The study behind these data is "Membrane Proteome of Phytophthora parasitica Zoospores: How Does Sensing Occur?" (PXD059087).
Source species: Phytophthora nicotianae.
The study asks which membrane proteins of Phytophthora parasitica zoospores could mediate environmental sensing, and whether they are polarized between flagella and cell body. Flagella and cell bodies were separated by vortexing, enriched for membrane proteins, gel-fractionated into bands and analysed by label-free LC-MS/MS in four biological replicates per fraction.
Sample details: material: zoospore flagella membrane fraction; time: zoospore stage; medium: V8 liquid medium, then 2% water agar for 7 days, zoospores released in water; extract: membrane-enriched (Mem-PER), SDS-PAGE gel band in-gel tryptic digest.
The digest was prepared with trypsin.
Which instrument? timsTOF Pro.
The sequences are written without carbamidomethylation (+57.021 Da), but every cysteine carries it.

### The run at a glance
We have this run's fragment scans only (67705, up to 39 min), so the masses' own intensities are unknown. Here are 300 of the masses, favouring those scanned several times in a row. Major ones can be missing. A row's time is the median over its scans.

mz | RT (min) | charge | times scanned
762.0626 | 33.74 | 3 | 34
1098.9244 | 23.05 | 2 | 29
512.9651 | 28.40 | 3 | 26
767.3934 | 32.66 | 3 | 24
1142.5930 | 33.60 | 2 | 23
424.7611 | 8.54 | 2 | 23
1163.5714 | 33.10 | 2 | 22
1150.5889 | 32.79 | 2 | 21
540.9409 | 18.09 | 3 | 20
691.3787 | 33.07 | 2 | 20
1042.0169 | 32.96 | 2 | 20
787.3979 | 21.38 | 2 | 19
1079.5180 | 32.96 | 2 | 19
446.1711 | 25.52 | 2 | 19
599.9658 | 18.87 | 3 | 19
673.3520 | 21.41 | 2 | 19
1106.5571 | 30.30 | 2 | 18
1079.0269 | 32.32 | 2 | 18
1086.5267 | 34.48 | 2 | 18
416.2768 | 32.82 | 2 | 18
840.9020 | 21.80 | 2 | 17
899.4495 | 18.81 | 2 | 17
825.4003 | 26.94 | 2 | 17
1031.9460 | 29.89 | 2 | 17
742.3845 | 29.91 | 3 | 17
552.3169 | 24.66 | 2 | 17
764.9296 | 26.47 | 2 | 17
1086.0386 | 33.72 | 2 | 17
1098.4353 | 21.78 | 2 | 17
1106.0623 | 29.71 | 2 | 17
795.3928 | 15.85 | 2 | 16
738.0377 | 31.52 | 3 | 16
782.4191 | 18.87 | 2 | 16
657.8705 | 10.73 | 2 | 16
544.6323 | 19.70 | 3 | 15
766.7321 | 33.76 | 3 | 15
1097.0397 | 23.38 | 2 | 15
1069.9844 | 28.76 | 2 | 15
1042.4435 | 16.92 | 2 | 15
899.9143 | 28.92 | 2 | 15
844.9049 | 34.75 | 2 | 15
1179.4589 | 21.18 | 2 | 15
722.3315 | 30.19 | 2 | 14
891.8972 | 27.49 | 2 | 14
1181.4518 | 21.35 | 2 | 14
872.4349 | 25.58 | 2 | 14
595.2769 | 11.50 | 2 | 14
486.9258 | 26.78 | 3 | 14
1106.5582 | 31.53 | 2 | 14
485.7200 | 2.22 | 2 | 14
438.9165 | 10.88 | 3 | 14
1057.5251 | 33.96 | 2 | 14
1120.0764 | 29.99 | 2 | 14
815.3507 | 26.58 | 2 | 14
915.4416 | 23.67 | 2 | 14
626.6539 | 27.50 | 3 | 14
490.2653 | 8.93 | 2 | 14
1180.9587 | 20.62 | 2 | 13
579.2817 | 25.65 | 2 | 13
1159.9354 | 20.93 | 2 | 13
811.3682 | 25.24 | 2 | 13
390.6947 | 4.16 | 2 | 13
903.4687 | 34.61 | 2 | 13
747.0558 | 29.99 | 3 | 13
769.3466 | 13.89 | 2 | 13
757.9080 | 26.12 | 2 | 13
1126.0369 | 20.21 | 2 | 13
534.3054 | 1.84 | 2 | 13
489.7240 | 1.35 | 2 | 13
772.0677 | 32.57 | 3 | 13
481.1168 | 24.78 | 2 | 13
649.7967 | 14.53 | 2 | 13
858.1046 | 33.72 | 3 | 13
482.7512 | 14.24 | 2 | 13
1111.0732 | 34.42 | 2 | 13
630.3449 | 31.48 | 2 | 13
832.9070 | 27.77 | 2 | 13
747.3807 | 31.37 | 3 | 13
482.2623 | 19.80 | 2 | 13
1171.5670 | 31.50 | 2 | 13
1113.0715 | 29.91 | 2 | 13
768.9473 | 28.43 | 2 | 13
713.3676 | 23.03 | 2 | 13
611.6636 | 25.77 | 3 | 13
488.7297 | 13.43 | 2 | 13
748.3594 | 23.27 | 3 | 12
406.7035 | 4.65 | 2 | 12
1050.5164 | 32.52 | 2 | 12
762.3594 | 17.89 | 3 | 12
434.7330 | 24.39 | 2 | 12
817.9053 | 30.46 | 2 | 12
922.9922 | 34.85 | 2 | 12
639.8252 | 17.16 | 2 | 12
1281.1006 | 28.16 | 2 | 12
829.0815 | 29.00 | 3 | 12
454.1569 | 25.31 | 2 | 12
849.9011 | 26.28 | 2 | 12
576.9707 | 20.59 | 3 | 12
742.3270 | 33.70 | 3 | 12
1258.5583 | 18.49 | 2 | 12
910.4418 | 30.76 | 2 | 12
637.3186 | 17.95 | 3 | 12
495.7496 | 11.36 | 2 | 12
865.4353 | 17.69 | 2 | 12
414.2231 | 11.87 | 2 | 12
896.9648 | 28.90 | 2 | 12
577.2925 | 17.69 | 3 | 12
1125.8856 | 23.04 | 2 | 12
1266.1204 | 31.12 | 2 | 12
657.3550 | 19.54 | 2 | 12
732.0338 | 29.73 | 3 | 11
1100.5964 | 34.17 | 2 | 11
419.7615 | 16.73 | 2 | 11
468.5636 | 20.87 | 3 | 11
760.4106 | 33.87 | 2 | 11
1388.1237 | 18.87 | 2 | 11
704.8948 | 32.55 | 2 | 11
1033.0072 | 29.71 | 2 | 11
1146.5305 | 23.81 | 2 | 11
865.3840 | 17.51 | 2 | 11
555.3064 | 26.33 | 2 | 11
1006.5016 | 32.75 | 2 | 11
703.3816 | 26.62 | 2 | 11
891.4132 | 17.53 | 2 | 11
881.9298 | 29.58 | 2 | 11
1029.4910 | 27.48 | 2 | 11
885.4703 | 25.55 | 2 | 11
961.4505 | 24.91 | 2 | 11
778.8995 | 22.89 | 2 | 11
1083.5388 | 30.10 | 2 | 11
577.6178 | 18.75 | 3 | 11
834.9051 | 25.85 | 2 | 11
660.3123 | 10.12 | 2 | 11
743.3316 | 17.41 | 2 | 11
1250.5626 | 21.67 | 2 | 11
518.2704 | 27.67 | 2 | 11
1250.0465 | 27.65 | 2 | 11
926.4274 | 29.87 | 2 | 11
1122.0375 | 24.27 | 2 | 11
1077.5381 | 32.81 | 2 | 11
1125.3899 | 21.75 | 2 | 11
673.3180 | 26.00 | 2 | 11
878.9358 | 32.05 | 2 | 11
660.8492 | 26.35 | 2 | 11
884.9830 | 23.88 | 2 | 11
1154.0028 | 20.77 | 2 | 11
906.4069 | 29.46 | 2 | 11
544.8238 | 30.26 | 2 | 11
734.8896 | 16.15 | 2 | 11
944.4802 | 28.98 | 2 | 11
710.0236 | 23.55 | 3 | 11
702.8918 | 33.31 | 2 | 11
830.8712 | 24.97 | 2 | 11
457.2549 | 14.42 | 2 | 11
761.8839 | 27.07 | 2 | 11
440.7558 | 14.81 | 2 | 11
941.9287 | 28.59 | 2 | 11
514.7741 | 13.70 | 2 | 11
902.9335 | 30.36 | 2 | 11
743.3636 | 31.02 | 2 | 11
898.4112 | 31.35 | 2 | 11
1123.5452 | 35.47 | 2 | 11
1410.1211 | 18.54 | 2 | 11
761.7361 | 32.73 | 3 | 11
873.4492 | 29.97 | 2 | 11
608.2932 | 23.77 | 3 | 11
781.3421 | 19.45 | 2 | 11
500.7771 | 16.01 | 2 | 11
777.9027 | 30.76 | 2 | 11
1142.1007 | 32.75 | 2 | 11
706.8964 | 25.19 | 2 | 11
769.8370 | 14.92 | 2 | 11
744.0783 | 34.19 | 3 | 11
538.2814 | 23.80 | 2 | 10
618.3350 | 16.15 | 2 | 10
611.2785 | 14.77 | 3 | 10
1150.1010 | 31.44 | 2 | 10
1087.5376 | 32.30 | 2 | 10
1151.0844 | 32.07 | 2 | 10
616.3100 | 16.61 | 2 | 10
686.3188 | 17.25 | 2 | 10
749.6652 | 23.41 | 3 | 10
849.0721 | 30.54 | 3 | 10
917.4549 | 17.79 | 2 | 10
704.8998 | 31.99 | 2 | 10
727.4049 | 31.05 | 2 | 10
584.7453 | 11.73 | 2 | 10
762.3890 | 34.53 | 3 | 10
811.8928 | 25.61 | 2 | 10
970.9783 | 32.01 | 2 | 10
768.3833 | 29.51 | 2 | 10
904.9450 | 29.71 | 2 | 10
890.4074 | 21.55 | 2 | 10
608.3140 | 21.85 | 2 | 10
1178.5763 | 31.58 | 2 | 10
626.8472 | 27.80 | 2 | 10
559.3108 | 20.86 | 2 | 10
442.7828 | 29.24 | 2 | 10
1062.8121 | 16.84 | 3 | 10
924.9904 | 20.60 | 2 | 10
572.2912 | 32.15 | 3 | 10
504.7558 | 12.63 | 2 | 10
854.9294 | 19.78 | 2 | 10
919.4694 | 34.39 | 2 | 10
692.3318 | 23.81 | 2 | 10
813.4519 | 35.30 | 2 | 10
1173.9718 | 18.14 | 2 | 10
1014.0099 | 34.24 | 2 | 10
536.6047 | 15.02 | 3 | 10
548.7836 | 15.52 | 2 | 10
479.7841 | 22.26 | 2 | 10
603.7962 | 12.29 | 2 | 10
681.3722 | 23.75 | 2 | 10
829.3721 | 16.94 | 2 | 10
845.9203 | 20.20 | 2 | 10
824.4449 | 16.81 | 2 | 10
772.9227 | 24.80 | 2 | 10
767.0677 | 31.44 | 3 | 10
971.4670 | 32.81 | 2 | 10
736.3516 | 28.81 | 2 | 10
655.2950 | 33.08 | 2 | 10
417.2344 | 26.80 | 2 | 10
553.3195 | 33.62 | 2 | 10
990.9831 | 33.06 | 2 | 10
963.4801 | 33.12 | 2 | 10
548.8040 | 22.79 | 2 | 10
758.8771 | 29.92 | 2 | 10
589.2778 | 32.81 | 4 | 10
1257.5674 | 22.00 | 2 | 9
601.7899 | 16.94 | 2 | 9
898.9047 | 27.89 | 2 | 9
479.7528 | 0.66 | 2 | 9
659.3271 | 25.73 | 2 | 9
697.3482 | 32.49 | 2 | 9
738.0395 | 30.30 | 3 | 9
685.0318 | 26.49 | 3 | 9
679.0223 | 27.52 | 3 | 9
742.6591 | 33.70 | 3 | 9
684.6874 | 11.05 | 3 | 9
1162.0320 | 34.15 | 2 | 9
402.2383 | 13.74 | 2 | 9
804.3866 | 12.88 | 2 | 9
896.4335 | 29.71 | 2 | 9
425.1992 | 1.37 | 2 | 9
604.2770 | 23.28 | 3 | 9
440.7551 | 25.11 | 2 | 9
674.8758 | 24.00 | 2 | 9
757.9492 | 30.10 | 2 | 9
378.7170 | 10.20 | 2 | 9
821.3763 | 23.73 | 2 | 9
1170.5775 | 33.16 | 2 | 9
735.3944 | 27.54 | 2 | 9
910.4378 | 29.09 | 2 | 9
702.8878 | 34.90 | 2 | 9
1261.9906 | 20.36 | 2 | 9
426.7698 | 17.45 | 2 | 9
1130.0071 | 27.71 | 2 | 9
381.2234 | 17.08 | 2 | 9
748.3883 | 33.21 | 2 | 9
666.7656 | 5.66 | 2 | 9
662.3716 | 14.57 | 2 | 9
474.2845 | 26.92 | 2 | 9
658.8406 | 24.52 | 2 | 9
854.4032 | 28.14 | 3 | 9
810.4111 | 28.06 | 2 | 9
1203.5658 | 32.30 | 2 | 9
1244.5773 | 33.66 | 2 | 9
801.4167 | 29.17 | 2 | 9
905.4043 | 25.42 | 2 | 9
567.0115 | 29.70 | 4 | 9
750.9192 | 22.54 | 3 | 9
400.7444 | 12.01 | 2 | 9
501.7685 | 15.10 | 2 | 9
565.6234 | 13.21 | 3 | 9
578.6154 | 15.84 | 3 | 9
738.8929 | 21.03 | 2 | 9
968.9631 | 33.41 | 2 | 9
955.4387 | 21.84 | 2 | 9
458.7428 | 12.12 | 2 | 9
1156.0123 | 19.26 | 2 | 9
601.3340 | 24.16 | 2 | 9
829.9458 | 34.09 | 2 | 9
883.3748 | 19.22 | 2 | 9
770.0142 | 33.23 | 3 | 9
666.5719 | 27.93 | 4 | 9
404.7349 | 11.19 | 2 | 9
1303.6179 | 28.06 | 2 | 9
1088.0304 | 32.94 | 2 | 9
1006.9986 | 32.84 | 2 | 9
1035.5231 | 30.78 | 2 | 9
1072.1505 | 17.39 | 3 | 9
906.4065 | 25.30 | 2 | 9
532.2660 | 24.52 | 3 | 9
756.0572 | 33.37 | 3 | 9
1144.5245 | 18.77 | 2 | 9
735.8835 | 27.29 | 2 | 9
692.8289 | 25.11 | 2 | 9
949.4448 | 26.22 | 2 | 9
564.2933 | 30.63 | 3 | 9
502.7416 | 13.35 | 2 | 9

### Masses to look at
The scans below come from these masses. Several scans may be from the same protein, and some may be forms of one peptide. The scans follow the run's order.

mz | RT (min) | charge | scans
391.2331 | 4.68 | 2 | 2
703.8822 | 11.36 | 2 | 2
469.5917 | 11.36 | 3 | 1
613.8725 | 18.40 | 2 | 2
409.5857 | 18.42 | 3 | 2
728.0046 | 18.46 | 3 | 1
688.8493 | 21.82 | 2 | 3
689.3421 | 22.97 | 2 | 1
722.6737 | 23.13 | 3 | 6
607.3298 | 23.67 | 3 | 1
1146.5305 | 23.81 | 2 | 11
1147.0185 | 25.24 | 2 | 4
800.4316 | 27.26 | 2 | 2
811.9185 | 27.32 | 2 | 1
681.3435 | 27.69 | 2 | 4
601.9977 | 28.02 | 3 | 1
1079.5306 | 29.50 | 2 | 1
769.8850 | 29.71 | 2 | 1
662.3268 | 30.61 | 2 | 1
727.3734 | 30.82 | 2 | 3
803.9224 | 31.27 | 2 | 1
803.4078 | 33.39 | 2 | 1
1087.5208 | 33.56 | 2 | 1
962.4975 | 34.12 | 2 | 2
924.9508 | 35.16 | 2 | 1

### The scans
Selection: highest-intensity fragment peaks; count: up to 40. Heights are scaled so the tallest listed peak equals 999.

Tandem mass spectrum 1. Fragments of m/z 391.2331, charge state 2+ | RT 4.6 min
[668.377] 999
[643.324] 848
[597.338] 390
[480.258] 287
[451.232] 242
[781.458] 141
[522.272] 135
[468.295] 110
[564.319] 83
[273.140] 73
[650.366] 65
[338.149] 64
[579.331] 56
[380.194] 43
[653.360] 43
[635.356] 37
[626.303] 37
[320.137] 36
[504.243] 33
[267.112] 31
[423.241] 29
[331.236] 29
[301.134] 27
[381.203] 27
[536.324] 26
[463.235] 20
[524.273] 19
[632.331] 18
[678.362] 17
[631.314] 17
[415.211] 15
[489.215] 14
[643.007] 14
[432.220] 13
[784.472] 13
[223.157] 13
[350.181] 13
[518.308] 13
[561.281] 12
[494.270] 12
Candidate peptides:
  LAEHLAK (confidence 0.90)
  IAEHIAK (confidence 0.05)
Source protein: Uncharacterized protein (L917_20127, W2K1X8)
Annotation, assuming the first:
y3 331.236
y4 468.295
y5 597.338
y6 668.377
b4 451.232
b5 564.319
b6 635.356
y5-18 579.331
y6-18 650.366
a4 423.241
a5 536.324
precursor 781.458
internal-EH 267.112
internal-AEH-18 320.137
internal-AEH 338.149
internal-EHL 380.194

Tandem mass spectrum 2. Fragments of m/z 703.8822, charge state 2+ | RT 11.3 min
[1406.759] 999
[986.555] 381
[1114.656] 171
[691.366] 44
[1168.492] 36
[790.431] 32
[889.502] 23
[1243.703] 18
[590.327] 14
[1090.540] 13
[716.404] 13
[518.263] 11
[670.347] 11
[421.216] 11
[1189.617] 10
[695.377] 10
Candidate peptides:
  YEKPVVTSADVAK (confidence 0.99)
Source protein: Uncharacterized protein (L917_20127, W2K1X8)
Annotation:
y6 590.327
y7 691.366
y8 790.431
y9 889.502
y10 986.555
y11 1114.656
y12 1243.703
b3 421.216
b4 518.263
b6 716.404
b10 1090.540
b11 1189.617
precursor-17^2 695.377
precursor 1406.759

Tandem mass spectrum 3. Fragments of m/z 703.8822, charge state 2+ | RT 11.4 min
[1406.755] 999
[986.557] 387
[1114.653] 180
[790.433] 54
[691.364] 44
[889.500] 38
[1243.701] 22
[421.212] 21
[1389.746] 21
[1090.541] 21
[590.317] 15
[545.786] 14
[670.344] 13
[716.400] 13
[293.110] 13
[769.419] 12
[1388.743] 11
The same precursor as scan 2 and at about the same time. Shared peaks include that scan's b10, y6, y7, y8, y9, y10, y11 and y12.
Candidate peptides:
  YEKPVVTSADVAK (confidence 0.99)
Source protein: Uncharacterized protein (L917_20127, W2K1X8)
Annotation:
y6 590.317
y7 691.364
y8 790.433
y9 889.500
y10 986.557
y11 1114.653
y12 1243.701
b2 293.110
b3 421.212
b6 716.400
b10 1090.541
precursor 1406.755

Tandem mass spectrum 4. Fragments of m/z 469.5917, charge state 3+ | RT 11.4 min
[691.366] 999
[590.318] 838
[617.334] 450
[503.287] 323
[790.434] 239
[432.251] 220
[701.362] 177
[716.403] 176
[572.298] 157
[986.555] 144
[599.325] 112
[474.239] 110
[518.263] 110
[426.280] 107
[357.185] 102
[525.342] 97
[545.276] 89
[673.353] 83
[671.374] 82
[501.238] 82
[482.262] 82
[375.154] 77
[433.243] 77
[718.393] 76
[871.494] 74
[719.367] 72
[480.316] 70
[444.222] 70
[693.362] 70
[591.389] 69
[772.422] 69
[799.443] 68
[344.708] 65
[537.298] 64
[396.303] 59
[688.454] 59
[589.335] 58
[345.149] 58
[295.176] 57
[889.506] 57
Same neutral mass as scan 2, at another charge and at about the same time. Shared peaks include scan 2's b4, b6, y6, y7, y8, y9 and y10.
Candidate peptides:
  YEKPVVTSADVAK (confidence 0.99)
Source protein: Uncharacterized protein (L917_20127, W2K1X8)
Annotation:
y4 432.251
y5 503.287
y6 590.318
y7 691.366
y8 790.434
y9 889.506
y10 986.555
b4 518.263
b5 617.334
b6 716.403
y7-18 673.353
y8-18 772.422
y9-18 871.494
b4-17 501.238
b5-18 599.325
b7-18 799.443
a5 589.335
internal-TSAD 375.154

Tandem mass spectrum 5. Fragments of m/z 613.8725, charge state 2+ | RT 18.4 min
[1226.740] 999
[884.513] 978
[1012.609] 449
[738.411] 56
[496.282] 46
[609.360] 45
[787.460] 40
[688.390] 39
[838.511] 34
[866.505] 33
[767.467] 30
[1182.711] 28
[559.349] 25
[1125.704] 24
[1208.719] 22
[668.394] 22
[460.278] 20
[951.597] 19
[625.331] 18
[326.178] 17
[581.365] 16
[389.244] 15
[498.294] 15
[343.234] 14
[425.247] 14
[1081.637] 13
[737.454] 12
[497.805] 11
Candidate peptides:
  TLKPVEVALEK (confidence 0.99)
Source protein: Uncharacterized protein (L917_20127, W2K1X8)
Annotation:
y3 389.244
y4 460.278
y5 559.349
y6 688.390
y7 787.460
y8 884.513
y9 1012.609
y10 1125.704
b3 343.234
b6 668.394
b7 767.467
b8 838.511
b9 951.597
y8-18 866.505
y9-18^2 497.805
y9-17^2 498.294
precursor 1226.740
internal-PVEVA 496.282
internal-PVEVAL 609.360

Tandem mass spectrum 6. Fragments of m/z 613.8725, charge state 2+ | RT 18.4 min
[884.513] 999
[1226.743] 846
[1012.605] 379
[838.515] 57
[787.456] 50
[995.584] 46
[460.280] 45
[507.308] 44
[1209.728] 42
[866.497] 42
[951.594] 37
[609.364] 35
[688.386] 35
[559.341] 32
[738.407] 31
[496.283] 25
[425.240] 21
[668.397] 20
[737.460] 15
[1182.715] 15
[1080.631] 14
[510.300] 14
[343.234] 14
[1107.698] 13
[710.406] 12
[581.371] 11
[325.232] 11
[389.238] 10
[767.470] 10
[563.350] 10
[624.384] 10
Same precursor as scan 5 and at about the same time. The peaks in common include that scan's b9, y3, y4, y5, y6, y7, y8 and y9.
Candidate peptides:
  TLKPVEVALEK (confidence 0.99)
Source protein: Uncharacterized protein (L917_20127, W2K1X8)
Annotation:
y3 389.238
y4 460.280
y5 559.341
y6 688.386
y7 787.456
y8 884.513
y9 1012.605
y10^2 563.350
b3 343.234
b6 668.397
b7 767.470
b8 838.515
b9 951.594
b10 1080.631
y8-18 866.497
y9-17 995.584
y10-18 1107.698
precursor 1226.743
internal-PVEV 425.240
internal-PVEVAL 609.364

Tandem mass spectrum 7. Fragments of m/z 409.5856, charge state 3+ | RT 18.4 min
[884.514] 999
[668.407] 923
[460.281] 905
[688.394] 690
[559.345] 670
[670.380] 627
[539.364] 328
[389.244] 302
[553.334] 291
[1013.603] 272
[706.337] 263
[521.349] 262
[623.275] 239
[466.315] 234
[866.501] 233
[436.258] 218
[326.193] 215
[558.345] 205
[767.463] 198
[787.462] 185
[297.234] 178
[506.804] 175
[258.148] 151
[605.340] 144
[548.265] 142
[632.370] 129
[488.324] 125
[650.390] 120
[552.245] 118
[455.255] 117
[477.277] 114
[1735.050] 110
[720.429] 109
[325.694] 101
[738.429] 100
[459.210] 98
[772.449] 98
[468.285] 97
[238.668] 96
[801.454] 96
The same neutral mass as scan 5, at another charge and at about the same time. Shared peaks include that scan's b6, b7, y3, y4, y5, y6, y7 and y8.
Candidate peptides:
  TLKPVEVALEK (confidence 0.99)
Source protein: Uncharacterized protein (L917_20127, W2K1X8)
Annotation:
y3 389.244
y4 460.281
y5 559.345
y6 688.394
y7 787.462
y8 884.514
y9^2 506.804
b5 539.364
b6 668.407
b7 767.463
y2-18 258.148
y6-18 670.380
y8-18 866.501
b5-18 521.349
b6-18 650.390
b6-18^2 325.694
b6-17^2 326.193

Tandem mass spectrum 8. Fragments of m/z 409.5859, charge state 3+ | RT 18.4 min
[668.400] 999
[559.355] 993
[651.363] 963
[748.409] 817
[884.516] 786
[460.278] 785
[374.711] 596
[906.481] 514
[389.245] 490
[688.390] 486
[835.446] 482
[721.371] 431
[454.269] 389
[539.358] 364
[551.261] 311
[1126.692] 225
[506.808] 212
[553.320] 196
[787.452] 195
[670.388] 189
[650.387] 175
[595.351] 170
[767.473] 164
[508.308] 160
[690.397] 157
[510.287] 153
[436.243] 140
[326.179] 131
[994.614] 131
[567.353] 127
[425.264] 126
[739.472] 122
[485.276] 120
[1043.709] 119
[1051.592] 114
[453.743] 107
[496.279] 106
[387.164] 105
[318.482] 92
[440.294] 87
Same precursor as scan 7 and at about the same time. Shared peaks include that scan's b7, y3, y4, y5, y6, y7, y8 and y9^2.
Candidate peptides:
  TLKPVEVALEK (confidence 0.99)
Source protein: Uncharacterized protein (L917_20127, W2K1X8)
Annotation:
y3 389.245
y4 460.278
y5 559.355
y6 688.390
y7 787.452
y8 884.516
y9^2 506.808
b4 440.294
b5 539.358
b6 668.400
b7 767.473
y6-18 670.388
y9-18 994.614
b6-18 650.387
b6-17 651.363
a7 739.472
internal-KPVE 454.269
internal-PVEVA 496.279

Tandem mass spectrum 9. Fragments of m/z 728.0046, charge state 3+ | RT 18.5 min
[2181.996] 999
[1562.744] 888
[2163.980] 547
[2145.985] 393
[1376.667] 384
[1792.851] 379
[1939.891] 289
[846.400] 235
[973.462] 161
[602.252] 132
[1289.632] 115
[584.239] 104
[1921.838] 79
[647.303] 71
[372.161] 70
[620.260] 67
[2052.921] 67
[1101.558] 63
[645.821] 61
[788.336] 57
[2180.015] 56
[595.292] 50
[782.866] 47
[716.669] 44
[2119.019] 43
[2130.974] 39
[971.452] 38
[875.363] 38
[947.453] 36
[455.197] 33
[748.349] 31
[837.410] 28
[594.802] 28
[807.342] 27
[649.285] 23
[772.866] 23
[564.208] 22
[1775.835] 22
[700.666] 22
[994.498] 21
Candidate peptides:
  ELM[Oxidation]TEWSTSKPQVTDEER (confidence 0.99)
Source protein: Uncharacterized protein (L917_20127, W2K1X8)
Annotation:
y5 649.285
y6 748.349
y8 973.462
y9 1101.558
y10^2 594.802
y11 1289.632
y12 1376.667
y13 1562.744
y14^2 846.400
y15 1792.851
y16 1939.891
y17 2052.921
b5 620.260
y13-18^2 772.866
y15-17 1775.835
y16-18 1921.838
b3-18 372.161
b5-18 602.252
b6-18 788.336
b7-18 875.363
precursor 2181.996

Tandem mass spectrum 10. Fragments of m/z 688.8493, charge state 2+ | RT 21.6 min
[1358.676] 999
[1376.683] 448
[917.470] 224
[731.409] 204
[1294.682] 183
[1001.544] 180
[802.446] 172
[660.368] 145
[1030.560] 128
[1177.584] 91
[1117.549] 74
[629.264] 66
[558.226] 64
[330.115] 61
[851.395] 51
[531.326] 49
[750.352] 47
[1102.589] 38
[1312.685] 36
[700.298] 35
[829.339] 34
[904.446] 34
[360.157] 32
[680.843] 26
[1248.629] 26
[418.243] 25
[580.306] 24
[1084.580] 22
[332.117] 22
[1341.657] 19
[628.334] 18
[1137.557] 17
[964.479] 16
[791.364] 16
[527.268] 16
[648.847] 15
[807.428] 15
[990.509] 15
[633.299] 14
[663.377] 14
Candidate peptides:
  QAM[Oxidation]LDAAEISGVR (confidence 0.99)
Source protein: Uncharacterized protein (L917_20127, W2K1X8)
Annotation:
y4 418.243
y5 531.326
y6 660.368
y7 731.409
y8 802.446
y9 917.470
y10 1030.560
y11 1177.584
y12 1248.629
b3-17 330.115
b5-17 558.226
b6-17 629.264
b7-17 700.298
b8-17 829.339
precursor 1376.683

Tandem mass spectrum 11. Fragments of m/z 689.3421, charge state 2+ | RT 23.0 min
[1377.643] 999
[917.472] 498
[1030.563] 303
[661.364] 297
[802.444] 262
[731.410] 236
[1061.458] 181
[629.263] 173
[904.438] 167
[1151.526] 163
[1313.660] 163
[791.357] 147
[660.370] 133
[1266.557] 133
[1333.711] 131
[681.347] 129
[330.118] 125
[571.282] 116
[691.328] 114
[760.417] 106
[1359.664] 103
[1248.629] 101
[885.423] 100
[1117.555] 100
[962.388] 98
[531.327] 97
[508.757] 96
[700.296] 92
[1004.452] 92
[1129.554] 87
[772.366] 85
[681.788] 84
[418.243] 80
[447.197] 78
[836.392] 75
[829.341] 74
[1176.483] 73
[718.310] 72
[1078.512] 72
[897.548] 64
Against scan 10, this peptide measures about 0.99 Da heavier. Shared peaks include scan 10's y4, y5, y6, y7, y8, y9, y10 and y12.
Candidate peptides:
  Q[Deamidated]AM[Oxidation]LDAAEISGVR (confidence 0.95)
  QAM[Oxidation]LDAAEISGVR as its M+1 isotope (confidence 0.05)
Source protein: Uncharacterized protein (L917_20127, W2K1X8)
Annotation, assuming the first:
y4 418.243
y5 531.327
y6 660.370
y7 731.410
y8 802.444
y9 917.472
y10 1030.563
y12 1248.629
b7 718.310
b6-18 629.263
b7-18 700.296
b8-18 829.341

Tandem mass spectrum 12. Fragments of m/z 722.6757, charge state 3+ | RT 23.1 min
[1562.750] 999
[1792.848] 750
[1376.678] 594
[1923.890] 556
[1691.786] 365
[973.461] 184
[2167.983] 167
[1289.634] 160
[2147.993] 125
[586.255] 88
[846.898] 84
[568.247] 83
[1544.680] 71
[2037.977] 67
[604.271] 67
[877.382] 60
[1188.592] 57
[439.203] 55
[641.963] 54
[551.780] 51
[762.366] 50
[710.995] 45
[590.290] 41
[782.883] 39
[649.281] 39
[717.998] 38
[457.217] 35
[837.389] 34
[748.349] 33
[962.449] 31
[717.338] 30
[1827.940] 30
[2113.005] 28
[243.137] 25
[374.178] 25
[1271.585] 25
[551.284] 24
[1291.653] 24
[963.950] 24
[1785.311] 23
Relative to scan 9, the neutral mass is about 15.99 Da lighter. Recurring here: scan 9's y5, y6, y8, y11, y12, y13 and y15. Moved by the same mass: that scan's b5 to 604.271, y16 to 1923.890.
Candidate peptides:
  ELMTEWSTSKPQVTDEER (confidence 0.99)
Source protein: Uncharacterized protein (L917_20127, W2K1X8)
Annotation:
y5 649.281
y6 748.349
y8 973.461
y9^2 551.284
y10 1188.592
y11 1289.634
y12 1376.678
y13 1562.750
y14 1691.786
y15 1792.848
y16 1923.890
y16^2 962.449
y16^3 641.963
b2 243.137
b3 374.178
b5 604.271
b7 877.382
y14-18^2 837.389
b4-18 457.217
b5-18 586.255

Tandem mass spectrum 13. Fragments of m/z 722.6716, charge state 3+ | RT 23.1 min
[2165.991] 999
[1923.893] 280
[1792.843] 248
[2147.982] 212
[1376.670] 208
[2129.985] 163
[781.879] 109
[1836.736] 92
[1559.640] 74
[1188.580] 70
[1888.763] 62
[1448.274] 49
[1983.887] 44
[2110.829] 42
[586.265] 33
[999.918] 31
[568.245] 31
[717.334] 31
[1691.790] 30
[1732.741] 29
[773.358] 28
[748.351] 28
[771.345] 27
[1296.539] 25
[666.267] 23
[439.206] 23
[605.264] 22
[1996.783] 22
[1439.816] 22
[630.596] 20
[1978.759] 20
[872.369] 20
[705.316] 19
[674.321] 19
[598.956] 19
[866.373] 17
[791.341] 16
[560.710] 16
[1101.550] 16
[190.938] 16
The same precursor as scan 12 and at about the same time. Recurring here: that scan's y6, y10, y12, y14, y15 and y16.
Candidate peptides:
  ELMTEWSTSKPQVTDEER (confidence 0.90)
Source protein: Uncharacterized protein (L917_20127, W2K1X8)
Annotation:
y6 748.351
y9 1101.550
y10 1188.580
y12 1376.670
y13^2 781.879
y14 1691.790
y15 1792.843
y16 1923.893
y13-17^2 773.358

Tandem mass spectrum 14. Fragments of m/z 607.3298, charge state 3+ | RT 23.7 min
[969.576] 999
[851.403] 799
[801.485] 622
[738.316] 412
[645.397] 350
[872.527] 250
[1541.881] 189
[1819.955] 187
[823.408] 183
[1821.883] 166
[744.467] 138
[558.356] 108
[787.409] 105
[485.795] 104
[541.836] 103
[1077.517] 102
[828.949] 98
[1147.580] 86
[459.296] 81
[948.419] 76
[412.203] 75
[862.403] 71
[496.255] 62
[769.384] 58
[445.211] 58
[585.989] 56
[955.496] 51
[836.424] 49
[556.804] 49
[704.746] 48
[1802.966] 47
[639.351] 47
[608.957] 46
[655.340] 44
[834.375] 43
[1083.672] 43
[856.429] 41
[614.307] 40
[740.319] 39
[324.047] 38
Candidate peptides:
  YDKPSM[Oxidation]LPAGVSVQIAK (confidence 0.99)
Source protein: Uncharacterized protein (L917_20127, W2K1X8)
Annotation:
y4 459.296
y6 645.397
y7 744.467
y8 801.485
y9 872.527
y10 969.576
y11^2 541.836
y15 1541.881
b6 738.316
b7 851.403
b7-17 834.375
b9-64 955.496
a7 823.408
internal-PSM[Oxidation]L 445.211

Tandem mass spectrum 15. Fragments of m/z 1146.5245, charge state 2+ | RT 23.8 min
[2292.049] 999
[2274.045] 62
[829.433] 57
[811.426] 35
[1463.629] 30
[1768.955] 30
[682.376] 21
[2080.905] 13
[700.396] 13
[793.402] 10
Candidate peptides:
  LVDLSATEPTDSNNDDEVETK (confidence 0.60)
Source protein: Uncharacterized protein (L917_20127, W2K1X8), if the peptide is right
Annotation:
y13 1463.629
b7 700.396
b8 829.433
b7-18 682.376
b8-18 811.426
precursor 2292.049

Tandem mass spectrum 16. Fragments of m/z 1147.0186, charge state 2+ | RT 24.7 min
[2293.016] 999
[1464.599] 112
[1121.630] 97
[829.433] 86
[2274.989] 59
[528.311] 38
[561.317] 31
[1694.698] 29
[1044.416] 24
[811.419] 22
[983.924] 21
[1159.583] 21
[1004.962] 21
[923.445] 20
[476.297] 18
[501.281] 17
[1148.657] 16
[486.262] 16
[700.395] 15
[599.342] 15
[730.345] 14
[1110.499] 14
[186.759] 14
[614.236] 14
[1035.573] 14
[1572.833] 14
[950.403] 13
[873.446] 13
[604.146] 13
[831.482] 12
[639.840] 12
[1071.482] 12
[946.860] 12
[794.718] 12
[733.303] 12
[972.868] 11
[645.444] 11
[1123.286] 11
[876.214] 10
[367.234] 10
Candidate peptides:
  LVDLSATEPTDSNN[Deamidated]DDEVETK (confidence 0.25)
Source protein: Uncharacterized protein (L917_20127, W2K1X8), if the peptide is right
Annotation:
y8 950.403
y13 1464.599
y15 1694.698
b5 528.311
b6 599.342
b7 700.395
b8 829.433
b8-18 811.419

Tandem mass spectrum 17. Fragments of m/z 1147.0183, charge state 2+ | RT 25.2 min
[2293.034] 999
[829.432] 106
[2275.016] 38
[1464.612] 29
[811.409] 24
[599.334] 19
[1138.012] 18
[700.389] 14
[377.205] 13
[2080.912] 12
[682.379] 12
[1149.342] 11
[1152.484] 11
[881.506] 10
Candidate peptides:
  LVDLSATEPTDSNN[Deamidated]DDEVETK (confidence 0.25)
  LVDLSATEPTDSN[Deamidated]NDDEVETK (confidence 0.25)
Source protein: Uncharacterized protein (L917_20127, W2K1X8), if the peptide is right
Annotation, assuming the first:
y3 377.205
y13 1464.612
b6 599.334
b7 700.389
b8 829.432
b7-18 682.379
b8-18 811.409
precursor-18^2 1138.012
precursor 2293.034

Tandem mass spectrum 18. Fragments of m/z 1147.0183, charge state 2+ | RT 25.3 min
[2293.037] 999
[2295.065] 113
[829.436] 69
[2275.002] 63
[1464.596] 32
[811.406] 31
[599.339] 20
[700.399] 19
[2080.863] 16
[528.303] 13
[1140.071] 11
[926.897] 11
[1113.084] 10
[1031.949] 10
Candidate peptides:
  LVDLSATEPTDSNN[Deamidated]DDEVETK (confidence 0.40)
  LVDLSATEPTDSN[Deamidated]NDDEVETK (confidence 0.40)
Source protein: Uncharacterized protein (L917_20127, W2K1X8), if the peptide is right
Annotation, assuming the first:
y13 1464.596
y17^2 926.897
y19 2080.863
b5 528.303
b6 599.339
b7 700.399
b8 829.436
y19-18^2 1031.949
b8-18 811.406

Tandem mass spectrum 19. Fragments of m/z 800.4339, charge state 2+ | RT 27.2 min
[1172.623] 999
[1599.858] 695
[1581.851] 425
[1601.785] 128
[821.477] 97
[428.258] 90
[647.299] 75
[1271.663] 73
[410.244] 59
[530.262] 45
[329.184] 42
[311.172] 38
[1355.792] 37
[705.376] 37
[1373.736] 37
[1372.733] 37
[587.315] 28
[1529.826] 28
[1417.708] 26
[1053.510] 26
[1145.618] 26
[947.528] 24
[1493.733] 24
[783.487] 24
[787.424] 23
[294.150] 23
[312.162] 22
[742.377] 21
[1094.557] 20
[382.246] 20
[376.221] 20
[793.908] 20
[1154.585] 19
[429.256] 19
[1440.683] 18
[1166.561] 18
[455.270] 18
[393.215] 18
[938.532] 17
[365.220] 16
Candidate peptides:
  QVTVPEQIESLQTK (confidence 0.80)
Source protein: Uncharacterized protein (L917_20127, W2K1X8), if the peptide is right
Annotation:
y3 376.221
y6 705.376
y10 1172.623
y11 1271.663
y12 1372.733
b3 329.184
b4 428.258
y10-18 1154.585
b3-18 311.172
b3-17 312.162
b4-18 410.244
b10-17 1094.557
precursor 1599.858
y12 isotope 1373.736

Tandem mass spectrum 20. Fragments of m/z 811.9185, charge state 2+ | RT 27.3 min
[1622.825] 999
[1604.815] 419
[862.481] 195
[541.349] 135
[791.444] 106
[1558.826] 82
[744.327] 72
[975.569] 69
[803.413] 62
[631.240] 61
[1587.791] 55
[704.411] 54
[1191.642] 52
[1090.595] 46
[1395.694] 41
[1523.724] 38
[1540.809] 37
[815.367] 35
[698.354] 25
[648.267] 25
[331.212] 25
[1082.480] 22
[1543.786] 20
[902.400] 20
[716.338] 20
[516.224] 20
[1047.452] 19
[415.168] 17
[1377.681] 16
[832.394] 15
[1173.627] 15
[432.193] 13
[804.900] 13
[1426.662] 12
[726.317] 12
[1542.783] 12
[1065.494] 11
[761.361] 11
Candidate peptides:
  QVGM[Oxidation]TDIASYPIGVR (confidence 0.99)
Source protein: Uncharacterized protein (L917_20127, W2K1X8)
Annotation:
y3 331.212
y5 541.349
y6 704.411
y7 791.444
y8 862.481
y9 975.569
y10 1090.595
y11 1191.642
y13 1395.694
y13^2 698.354
b4 432.193
b6 648.267
b7 761.361
b8 832.394
b10 1082.480
y11-18 1173.627
y13-18 1377.681
b4-17 415.168
b6-17 631.240
b7-17 744.327
b8-17 815.367
b9-17 902.400
precursor-17^2 803.413
precursor 1622.825

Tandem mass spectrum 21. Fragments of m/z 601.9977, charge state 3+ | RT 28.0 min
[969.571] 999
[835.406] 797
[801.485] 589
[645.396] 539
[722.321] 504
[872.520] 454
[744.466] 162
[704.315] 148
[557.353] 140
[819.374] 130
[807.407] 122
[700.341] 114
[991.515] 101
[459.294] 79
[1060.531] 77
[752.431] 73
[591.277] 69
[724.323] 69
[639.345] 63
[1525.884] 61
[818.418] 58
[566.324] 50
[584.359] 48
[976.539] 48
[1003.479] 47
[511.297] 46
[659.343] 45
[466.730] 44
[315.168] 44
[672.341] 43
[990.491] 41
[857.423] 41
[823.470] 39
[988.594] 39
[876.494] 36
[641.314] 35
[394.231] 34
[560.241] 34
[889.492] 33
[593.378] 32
Relative to scan 14, this peptide measures about 16.00 Da lighter. Recurring here: that scan's y4, y6, y7, y8, y9 and y10. Moved by the same mass: that scan's b6 to 722.321, b7 to 835.406, y15 to 1525.884.
Candidate peptides:
  YDKPSMLPAGVSVQIAK (confidence 0.99)
Source protein: Uncharacterized protein (L917_20127, W2K1X8)
Annotation:
y4 459.294
y6 645.396
y7 744.466
y8 801.485
y9 872.520
y10 969.571
y15 1525.884
b5 591.277
b6 722.321
b7 835.406
b8^2 466.730
b9 1003.479
b10 1060.531
b6-18 704.315
a7 807.407
internal-SVQ 315.168

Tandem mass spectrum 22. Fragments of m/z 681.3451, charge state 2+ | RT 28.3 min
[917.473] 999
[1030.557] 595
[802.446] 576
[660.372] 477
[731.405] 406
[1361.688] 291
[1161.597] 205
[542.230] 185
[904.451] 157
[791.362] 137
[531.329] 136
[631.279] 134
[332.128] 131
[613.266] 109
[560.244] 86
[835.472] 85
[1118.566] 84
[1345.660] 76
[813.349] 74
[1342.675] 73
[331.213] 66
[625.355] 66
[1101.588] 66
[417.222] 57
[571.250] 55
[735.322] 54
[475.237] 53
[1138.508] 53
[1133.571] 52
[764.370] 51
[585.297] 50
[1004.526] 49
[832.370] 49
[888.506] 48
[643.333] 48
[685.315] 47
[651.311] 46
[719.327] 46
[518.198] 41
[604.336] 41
Compared with scan 11, the neutral mass is about 15.99 Da lighter. Recurring here: that scan's y5, y6, y7, y8, y9 and y10.
Candidate peptides:
  Q[Deamidated]AMLDAAEISGVR (confidence 0.98)
Source protein: Uncharacterized protein (L917_20127, W2K1X8)
Annotation:
y3 331.213
y5 531.329
y6 660.372
y7 731.405
y8 802.446
y9 917.473
y10 1030.557
y11 1161.597
b3 332.128
b5 560.244
b6 631.279
b5-18 542.230
b6-18 613.266
b8-18 813.349
precursor 1361.688

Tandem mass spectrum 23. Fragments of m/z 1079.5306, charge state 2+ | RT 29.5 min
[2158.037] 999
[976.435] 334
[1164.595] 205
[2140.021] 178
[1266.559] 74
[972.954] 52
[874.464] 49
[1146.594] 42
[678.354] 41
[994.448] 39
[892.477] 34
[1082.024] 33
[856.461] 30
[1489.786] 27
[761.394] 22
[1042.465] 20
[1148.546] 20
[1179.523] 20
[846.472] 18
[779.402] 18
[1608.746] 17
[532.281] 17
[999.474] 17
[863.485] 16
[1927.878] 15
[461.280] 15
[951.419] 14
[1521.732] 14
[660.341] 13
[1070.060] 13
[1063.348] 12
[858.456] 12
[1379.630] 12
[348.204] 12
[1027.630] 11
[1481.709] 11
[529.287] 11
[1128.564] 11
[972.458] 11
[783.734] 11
Candidate peptides:
  TISTFQTISNAW[Oxidation]DESLGGSK (confidence 0.40)
Source protein: Uncharacterized protein (L917_20127, W2K1X8), if the peptide is right
Annotation:
y5 461.280
y9 994.448
y11 1179.523
y12 1266.559
y13 1379.630
y15 1608.746
y18^2 972.458
b6 678.354
b7 779.402
b8 892.477
b11 1164.595
b13 1481.709
y9-18 976.435
b5-18 532.281
b6-18 660.341
b7-18 761.394
b8-18 874.464
b11-18 1146.594
precursor 2158.037

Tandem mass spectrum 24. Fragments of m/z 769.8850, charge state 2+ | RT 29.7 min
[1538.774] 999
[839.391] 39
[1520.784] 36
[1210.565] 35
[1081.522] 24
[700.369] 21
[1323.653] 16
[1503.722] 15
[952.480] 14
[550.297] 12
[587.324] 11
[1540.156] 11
Candidate peptides:
  SKLEELSSDLFDR (confidence 0.90)
Source protein: Uncharacterized protein (L917_20127, W2K1X8)
Annotation:
y4 550.297
y7 839.391
y8 952.480
y9 1081.522
y10 1210.565
y11 1323.653
precursor 1538.774

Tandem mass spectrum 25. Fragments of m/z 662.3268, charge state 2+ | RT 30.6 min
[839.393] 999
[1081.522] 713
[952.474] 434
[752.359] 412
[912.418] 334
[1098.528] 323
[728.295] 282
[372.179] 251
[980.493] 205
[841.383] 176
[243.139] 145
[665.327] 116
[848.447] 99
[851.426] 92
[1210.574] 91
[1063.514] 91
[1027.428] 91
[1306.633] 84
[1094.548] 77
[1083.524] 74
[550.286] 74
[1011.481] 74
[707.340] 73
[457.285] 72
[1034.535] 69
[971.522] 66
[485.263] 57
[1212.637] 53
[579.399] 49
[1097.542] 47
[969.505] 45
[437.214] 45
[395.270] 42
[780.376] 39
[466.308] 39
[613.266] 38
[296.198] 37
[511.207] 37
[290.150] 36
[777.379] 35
Relative to scan 24, the neutral mass is about 215.12 Da lighter. The peaks in common include that scan's y7, y8, y9 and y10.
Candidate peptides:
  LEELSSDLFDR (confidence 0.99)
Source protein: Uncharacterized protein (L917_20127, W2K1X8)
Annotation:
y2 290.150
y3 437.214
y5 665.327
y6 752.359
y7 839.393
y8 952.474
y9 1081.522
y10 1210.574
b3 372.179
b4 485.263
y9-18 1063.514

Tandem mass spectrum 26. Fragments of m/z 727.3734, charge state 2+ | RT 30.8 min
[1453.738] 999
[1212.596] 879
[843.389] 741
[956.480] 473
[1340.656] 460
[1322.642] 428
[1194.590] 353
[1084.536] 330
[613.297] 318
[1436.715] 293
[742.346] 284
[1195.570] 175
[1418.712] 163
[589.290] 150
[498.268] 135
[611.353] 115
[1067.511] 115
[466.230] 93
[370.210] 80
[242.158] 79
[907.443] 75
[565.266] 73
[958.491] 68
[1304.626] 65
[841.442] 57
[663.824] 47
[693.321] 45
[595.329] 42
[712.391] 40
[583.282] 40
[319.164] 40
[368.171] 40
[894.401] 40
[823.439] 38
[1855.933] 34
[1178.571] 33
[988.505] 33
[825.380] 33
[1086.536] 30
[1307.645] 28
Candidate peptides:
  IQQQLTEFFDGK (confidence 0.99)
Source protein: Uncharacterized protein (L917_20127, W2K1X8)
Annotation:
y3 319.164
y4 466.230
y5 613.297
y6 742.346
y7 843.389
y8 956.480
y9 1084.536
y10 1212.596
y11 1340.656
b3 370.210
b4 498.268
b5 611.353
b6 712.391
b7 841.442
b8 988.505
b11 1307.645
y7-18 825.380
y9-17 1067.511
y10-18 1194.590
y10-17 1195.570
y11-18 1322.642
b7-18 823.439
precursor 1453.738

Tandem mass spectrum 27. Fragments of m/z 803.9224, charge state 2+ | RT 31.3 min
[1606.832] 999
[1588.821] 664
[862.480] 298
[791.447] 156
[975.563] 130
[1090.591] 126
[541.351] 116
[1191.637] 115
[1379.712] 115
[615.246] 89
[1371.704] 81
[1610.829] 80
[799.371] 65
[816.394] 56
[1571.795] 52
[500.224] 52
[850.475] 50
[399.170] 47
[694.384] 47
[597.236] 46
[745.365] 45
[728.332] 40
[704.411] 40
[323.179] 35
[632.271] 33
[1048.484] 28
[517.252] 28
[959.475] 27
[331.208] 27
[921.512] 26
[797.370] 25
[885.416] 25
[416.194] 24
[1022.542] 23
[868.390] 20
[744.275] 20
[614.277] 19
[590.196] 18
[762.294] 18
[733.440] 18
Relative to scan 20, this peptide measures about 15.99 Da lighter. Recurring here: that scan's y3, y5, y6, y7, y8, y9, y10 and y11. Shifted by that mass: that scan's b4 to 416.194, b6 to 632.271, b7 to 745.365, b8 to 816.394, y13 to 1379.712.
Candidate peptides:
  QVGMTDIASYPIGVR (confidence 0.99)
Source protein: Uncharacterized protein (L917_20127, W2K1X8)
Annotation:
y3 331.208
y5 541.351
y6 704.411
y7 791.447
y8 862.480
y9 975.563
y10 1090.591
y11 1191.637
y13 1379.712
b4 416.194
b5 517.252
b6 632.271
b7 745.365
b8 816.394
b4-17 399.170
b5-17 500.224
b6-17 615.246
b7-17 728.332
b8-17 799.371
b9-18 885.416
b10-18 1048.484
precursor 1606.832

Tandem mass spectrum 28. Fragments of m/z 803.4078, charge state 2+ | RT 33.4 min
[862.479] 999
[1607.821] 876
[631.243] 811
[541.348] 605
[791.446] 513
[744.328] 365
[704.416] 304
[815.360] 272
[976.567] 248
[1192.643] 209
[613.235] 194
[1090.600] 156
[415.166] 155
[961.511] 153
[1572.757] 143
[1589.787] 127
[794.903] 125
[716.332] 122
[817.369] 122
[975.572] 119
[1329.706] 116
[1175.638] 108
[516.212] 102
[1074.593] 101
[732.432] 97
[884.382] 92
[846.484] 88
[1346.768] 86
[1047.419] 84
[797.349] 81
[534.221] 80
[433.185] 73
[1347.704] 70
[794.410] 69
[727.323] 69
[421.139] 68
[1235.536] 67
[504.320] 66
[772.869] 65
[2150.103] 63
Against scan 20, the neutral mass is about 17.02 Da lighter. The peaks in common include scan 20's y5, y6, y7, y8, y9 and y10. Moved by the same mass: scan 20's b4 to 415.166, b6 to 631.243, b7 to 744.328, b8 to 815.360.
Candidate peptides:
  [Gln->pyro-Glu]-QVGM[Oxidation]TDIASYPIGVR (confidence 0.99)
Source protein: Uncharacterized protein (L917_20127, W2K1X8)
Annotation:
y5 541.348
y6 704.416
y7 791.446
y8 862.479
y9 975.572
y10 1090.600
b4 415.166
b5 516.212
b6 631.243
b7 744.328
b8 815.360
b6-18 613.235
b8-18 797.349
b9-18 884.382
a7 716.332
precursor-18^2 794.410
precursor-17^2 794.903
internal-GM[Oxidation]TD 421.139

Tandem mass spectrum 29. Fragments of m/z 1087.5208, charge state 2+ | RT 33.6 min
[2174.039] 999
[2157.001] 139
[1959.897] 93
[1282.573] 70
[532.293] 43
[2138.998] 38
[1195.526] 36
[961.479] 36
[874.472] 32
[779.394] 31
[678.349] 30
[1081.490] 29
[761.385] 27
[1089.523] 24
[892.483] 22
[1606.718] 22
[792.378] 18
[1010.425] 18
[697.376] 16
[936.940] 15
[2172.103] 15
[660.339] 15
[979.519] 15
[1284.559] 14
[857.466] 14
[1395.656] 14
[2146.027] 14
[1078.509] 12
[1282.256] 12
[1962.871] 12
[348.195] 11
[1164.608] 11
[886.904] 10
Candidate peptides:
  TISTFQTISNAW[Dioxidation]DESLGGSK (confidence 0.40)
Source protein: Uncharacterized protein (L917_20127, W2K1X8), if the peptide is right
Annotation:
y4 348.195
y8 792.378
y10 1081.490
y11 1195.526
y12 1282.573
y13 1395.656
y17^2 936.940
y18 1959.897
b6 678.349
b7 779.394
b8 892.483
b9 979.519
b11 1164.608
y15-18 1606.718
b6-18 660.339
b7-18 761.385
b8-18 874.472
precursor-18^2 1078.509
precursor 2174.039

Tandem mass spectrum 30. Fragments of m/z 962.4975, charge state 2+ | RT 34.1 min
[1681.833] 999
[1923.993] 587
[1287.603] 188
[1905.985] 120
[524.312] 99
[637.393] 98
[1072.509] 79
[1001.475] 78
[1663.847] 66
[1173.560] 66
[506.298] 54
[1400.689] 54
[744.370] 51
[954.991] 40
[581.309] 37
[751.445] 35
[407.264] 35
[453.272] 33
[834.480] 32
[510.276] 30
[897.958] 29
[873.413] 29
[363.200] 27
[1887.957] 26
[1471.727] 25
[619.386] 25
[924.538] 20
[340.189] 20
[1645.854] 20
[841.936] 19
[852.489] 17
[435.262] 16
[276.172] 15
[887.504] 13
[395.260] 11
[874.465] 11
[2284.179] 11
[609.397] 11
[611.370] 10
Candidate peptides:
  ELPIAINTAQEYAFSTR (confidence 0.99)
Source protein: Uncharacterized protein (L917_20127, W2K1X8)
Annotation:
y2 276.172
y3 363.200
y4 510.276
y5 581.309
y6 744.370
y7 873.413
y8 1001.475
y9 1072.509
y10 1173.560
y11 1287.603
y12 1400.689
y13 1471.727
b3 340.189
b4 453.272
b5 524.312
b6 637.393
b7 751.445
b8 852.489
y15-18 1663.847
b4-18 435.262
b5-18 506.298
b6-18 619.386
b8-18 834.480
a6 609.397
precursor 1923.993

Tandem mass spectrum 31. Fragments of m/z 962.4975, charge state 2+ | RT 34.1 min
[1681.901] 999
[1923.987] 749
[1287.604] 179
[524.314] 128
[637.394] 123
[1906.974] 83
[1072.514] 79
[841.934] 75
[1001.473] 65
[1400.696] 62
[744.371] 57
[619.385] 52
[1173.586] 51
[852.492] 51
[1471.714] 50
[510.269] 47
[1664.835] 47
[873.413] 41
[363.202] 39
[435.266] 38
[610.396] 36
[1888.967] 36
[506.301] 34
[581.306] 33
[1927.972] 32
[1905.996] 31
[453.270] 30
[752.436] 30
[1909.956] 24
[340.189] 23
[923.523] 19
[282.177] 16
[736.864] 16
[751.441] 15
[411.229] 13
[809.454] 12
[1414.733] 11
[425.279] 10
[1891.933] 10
The same precursor as scan 30 and at about the same time. Recurring here: scan 30's y5, y6, y7, y8, y9, y11, y12 and y13.
Candidate peptides:
  ELPIAINTAQEYAFSTR (confidence 0.99)
Source protein: Uncharacterized protein (L917_20127, W2K1X8)
Annotation:
y3 363.202
y4 510.269
y5 581.306
y6 744.371
y7 873.413
y8 1001.473
y9 1072.514
y11 1287.604
y12 1400.696
y13 1471.714
b3 340.189
b4 453.270
b5 524.314
b6 637.394
b7 751.441
b8 852.492
b9 923.523
b13 1414.733
y15-17 1664.835
b4-18 435.266
b5-18 506.301
b6-18 619.385
a4 425.279
precursor 1923.987

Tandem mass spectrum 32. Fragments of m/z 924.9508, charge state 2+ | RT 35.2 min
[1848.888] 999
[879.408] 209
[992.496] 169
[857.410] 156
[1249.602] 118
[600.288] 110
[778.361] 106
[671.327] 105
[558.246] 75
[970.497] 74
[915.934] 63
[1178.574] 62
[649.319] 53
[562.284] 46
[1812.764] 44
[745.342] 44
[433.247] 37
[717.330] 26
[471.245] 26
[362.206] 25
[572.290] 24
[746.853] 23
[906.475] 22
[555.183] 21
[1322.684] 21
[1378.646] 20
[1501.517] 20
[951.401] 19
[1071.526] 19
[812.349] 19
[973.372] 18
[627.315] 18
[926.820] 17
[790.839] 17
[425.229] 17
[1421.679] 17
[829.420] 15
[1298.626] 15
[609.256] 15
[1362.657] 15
Candidate peptides:
  IDELEAWLTESEASQK (confidence 0.99)
Source protein: Uncharacterized protein (L917_20127, W2K1X8)
Annotation:
y3 362.206
y4 433.247
y5 562.284
y6 649.319
y7 778.361
y8 879.408
y9 992.496
y10 1178.574
y11 1249.602
y12 1378.646
b4 471.245
b5 600.288
b6 671.327
b7 857.410
b8 970.497
b9 1071.526
precursor-18^2 915.934
precursor 1848.888

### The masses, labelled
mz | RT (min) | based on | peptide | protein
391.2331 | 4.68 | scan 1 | LAEHLAK | Uncharacterized protein (W2K1X8)
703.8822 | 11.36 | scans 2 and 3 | YEKPVVTSADVAK | Uncharacterized protein (W2K1X8)
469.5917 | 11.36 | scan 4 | YEKPVVTSADVAK | Uncharacterized protein (W2K1X8)
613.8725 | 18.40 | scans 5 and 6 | TLKPVEVALEK | Uncharacterized protein (W2K1X8)
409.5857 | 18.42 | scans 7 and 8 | TLKPVEVALEK | Uncharacterized protein (W2K1X8)
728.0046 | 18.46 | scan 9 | ELM[Oxidation]TEWSTSKPQVTDEER | Uncharacterized protein (W2K1X8)
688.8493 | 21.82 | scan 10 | QAM[Oxidation]LDAAEISGVR | Uncharacterized protein (W2K1X8)
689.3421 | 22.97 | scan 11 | Q[Deamidated]AM[Oxidation]LDAAEISGVR | Uncharacterized protein (W2K1X8)
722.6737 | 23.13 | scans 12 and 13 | ELMTEWSTSKPQVTDEER | Uncharacterized protein (W2K1X8)
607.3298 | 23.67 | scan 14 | YDKPSM[Oxidation]LPAGVSVQIAK | Uncharacterized protein (W2K1X8)
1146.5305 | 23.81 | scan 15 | LVDLSATEPTDSNNDDEVETK (uncertain) | Uncharacterized protein (W2K1X8), if the peptide is right
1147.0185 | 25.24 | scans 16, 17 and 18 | LVDLSATEPTDSNN[Deamidated]DDEVETK (only a guess) | Uncharacterized protein (W2K1X8), if the peptide is right
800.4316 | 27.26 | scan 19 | QVTVPEQIESLQTK (uncertain) | Uncharacterized protein (W2K1X8), if the peptide is right
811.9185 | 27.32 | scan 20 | QVGM[Oxidation]TDIASYPIGVR | Uncharacterized protein (W2K1X8)
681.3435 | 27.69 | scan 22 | Q[Deamidated]AMLDAAEISGVR | Uncharacterized protein (W2K1X8)
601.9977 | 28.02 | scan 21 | YDKPSMLPAGVSVQIAK | Uncharacterized protein (W2K1X8)
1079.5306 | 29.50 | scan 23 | TISTFQTISNAW[Oxidation]DESLGGSK (only a guess) | Uncharacterized protein (W2K1X8), if the peptide is right
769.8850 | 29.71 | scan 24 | SKLEELSSDLFDR | Uncharacterized protein (W2K1X8)
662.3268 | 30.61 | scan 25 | LEELSSDLFDR | Uncharacterized protein (W2K1X8)
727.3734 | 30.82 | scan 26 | IQQQLTEFFDGK | Uncharacterized protein (W2K1X8)
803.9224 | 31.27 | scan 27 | QVGMTDIASYPIGVR | Uncharacterized protein (W2K1X8)
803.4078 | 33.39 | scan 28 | [Gln->pyro-Glu]-QVGM[Oxidation]TDIASYPIGVR | Uncharacterized protein (W2K1X8)
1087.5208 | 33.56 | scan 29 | TISTFQTISNAW[Dioxidation]DESLGGSK (only a guess) | Uncharacterized protein (W2K1X8), if the peptide is right
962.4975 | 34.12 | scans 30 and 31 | ELPIAINTAQEYAFSTR | Uncharacterized protein (W2K1X8)
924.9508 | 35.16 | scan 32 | IDELEAWLTESEASQK | Uncharacterized protein (W2K1X8)

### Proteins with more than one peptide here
- Scans 1, 2, 3, 4, 5, 6, 7, 8, 9, 10, 11, 12, 13, 14, 20, 21, 22, 24, 25, 26, 27, 28, 30, 31 and 32: 12 peptides of Uncharacterized protein (L917_20127, W2K1X8). These scans cover residues 217-229, 314-320, 377-400, 423-434, 465-479, 535-551, 779-813, 820-835 and 840-852 of its 922 residues. Scans 15, 16, 17, 18, 19, 23 and 29 may belong here too.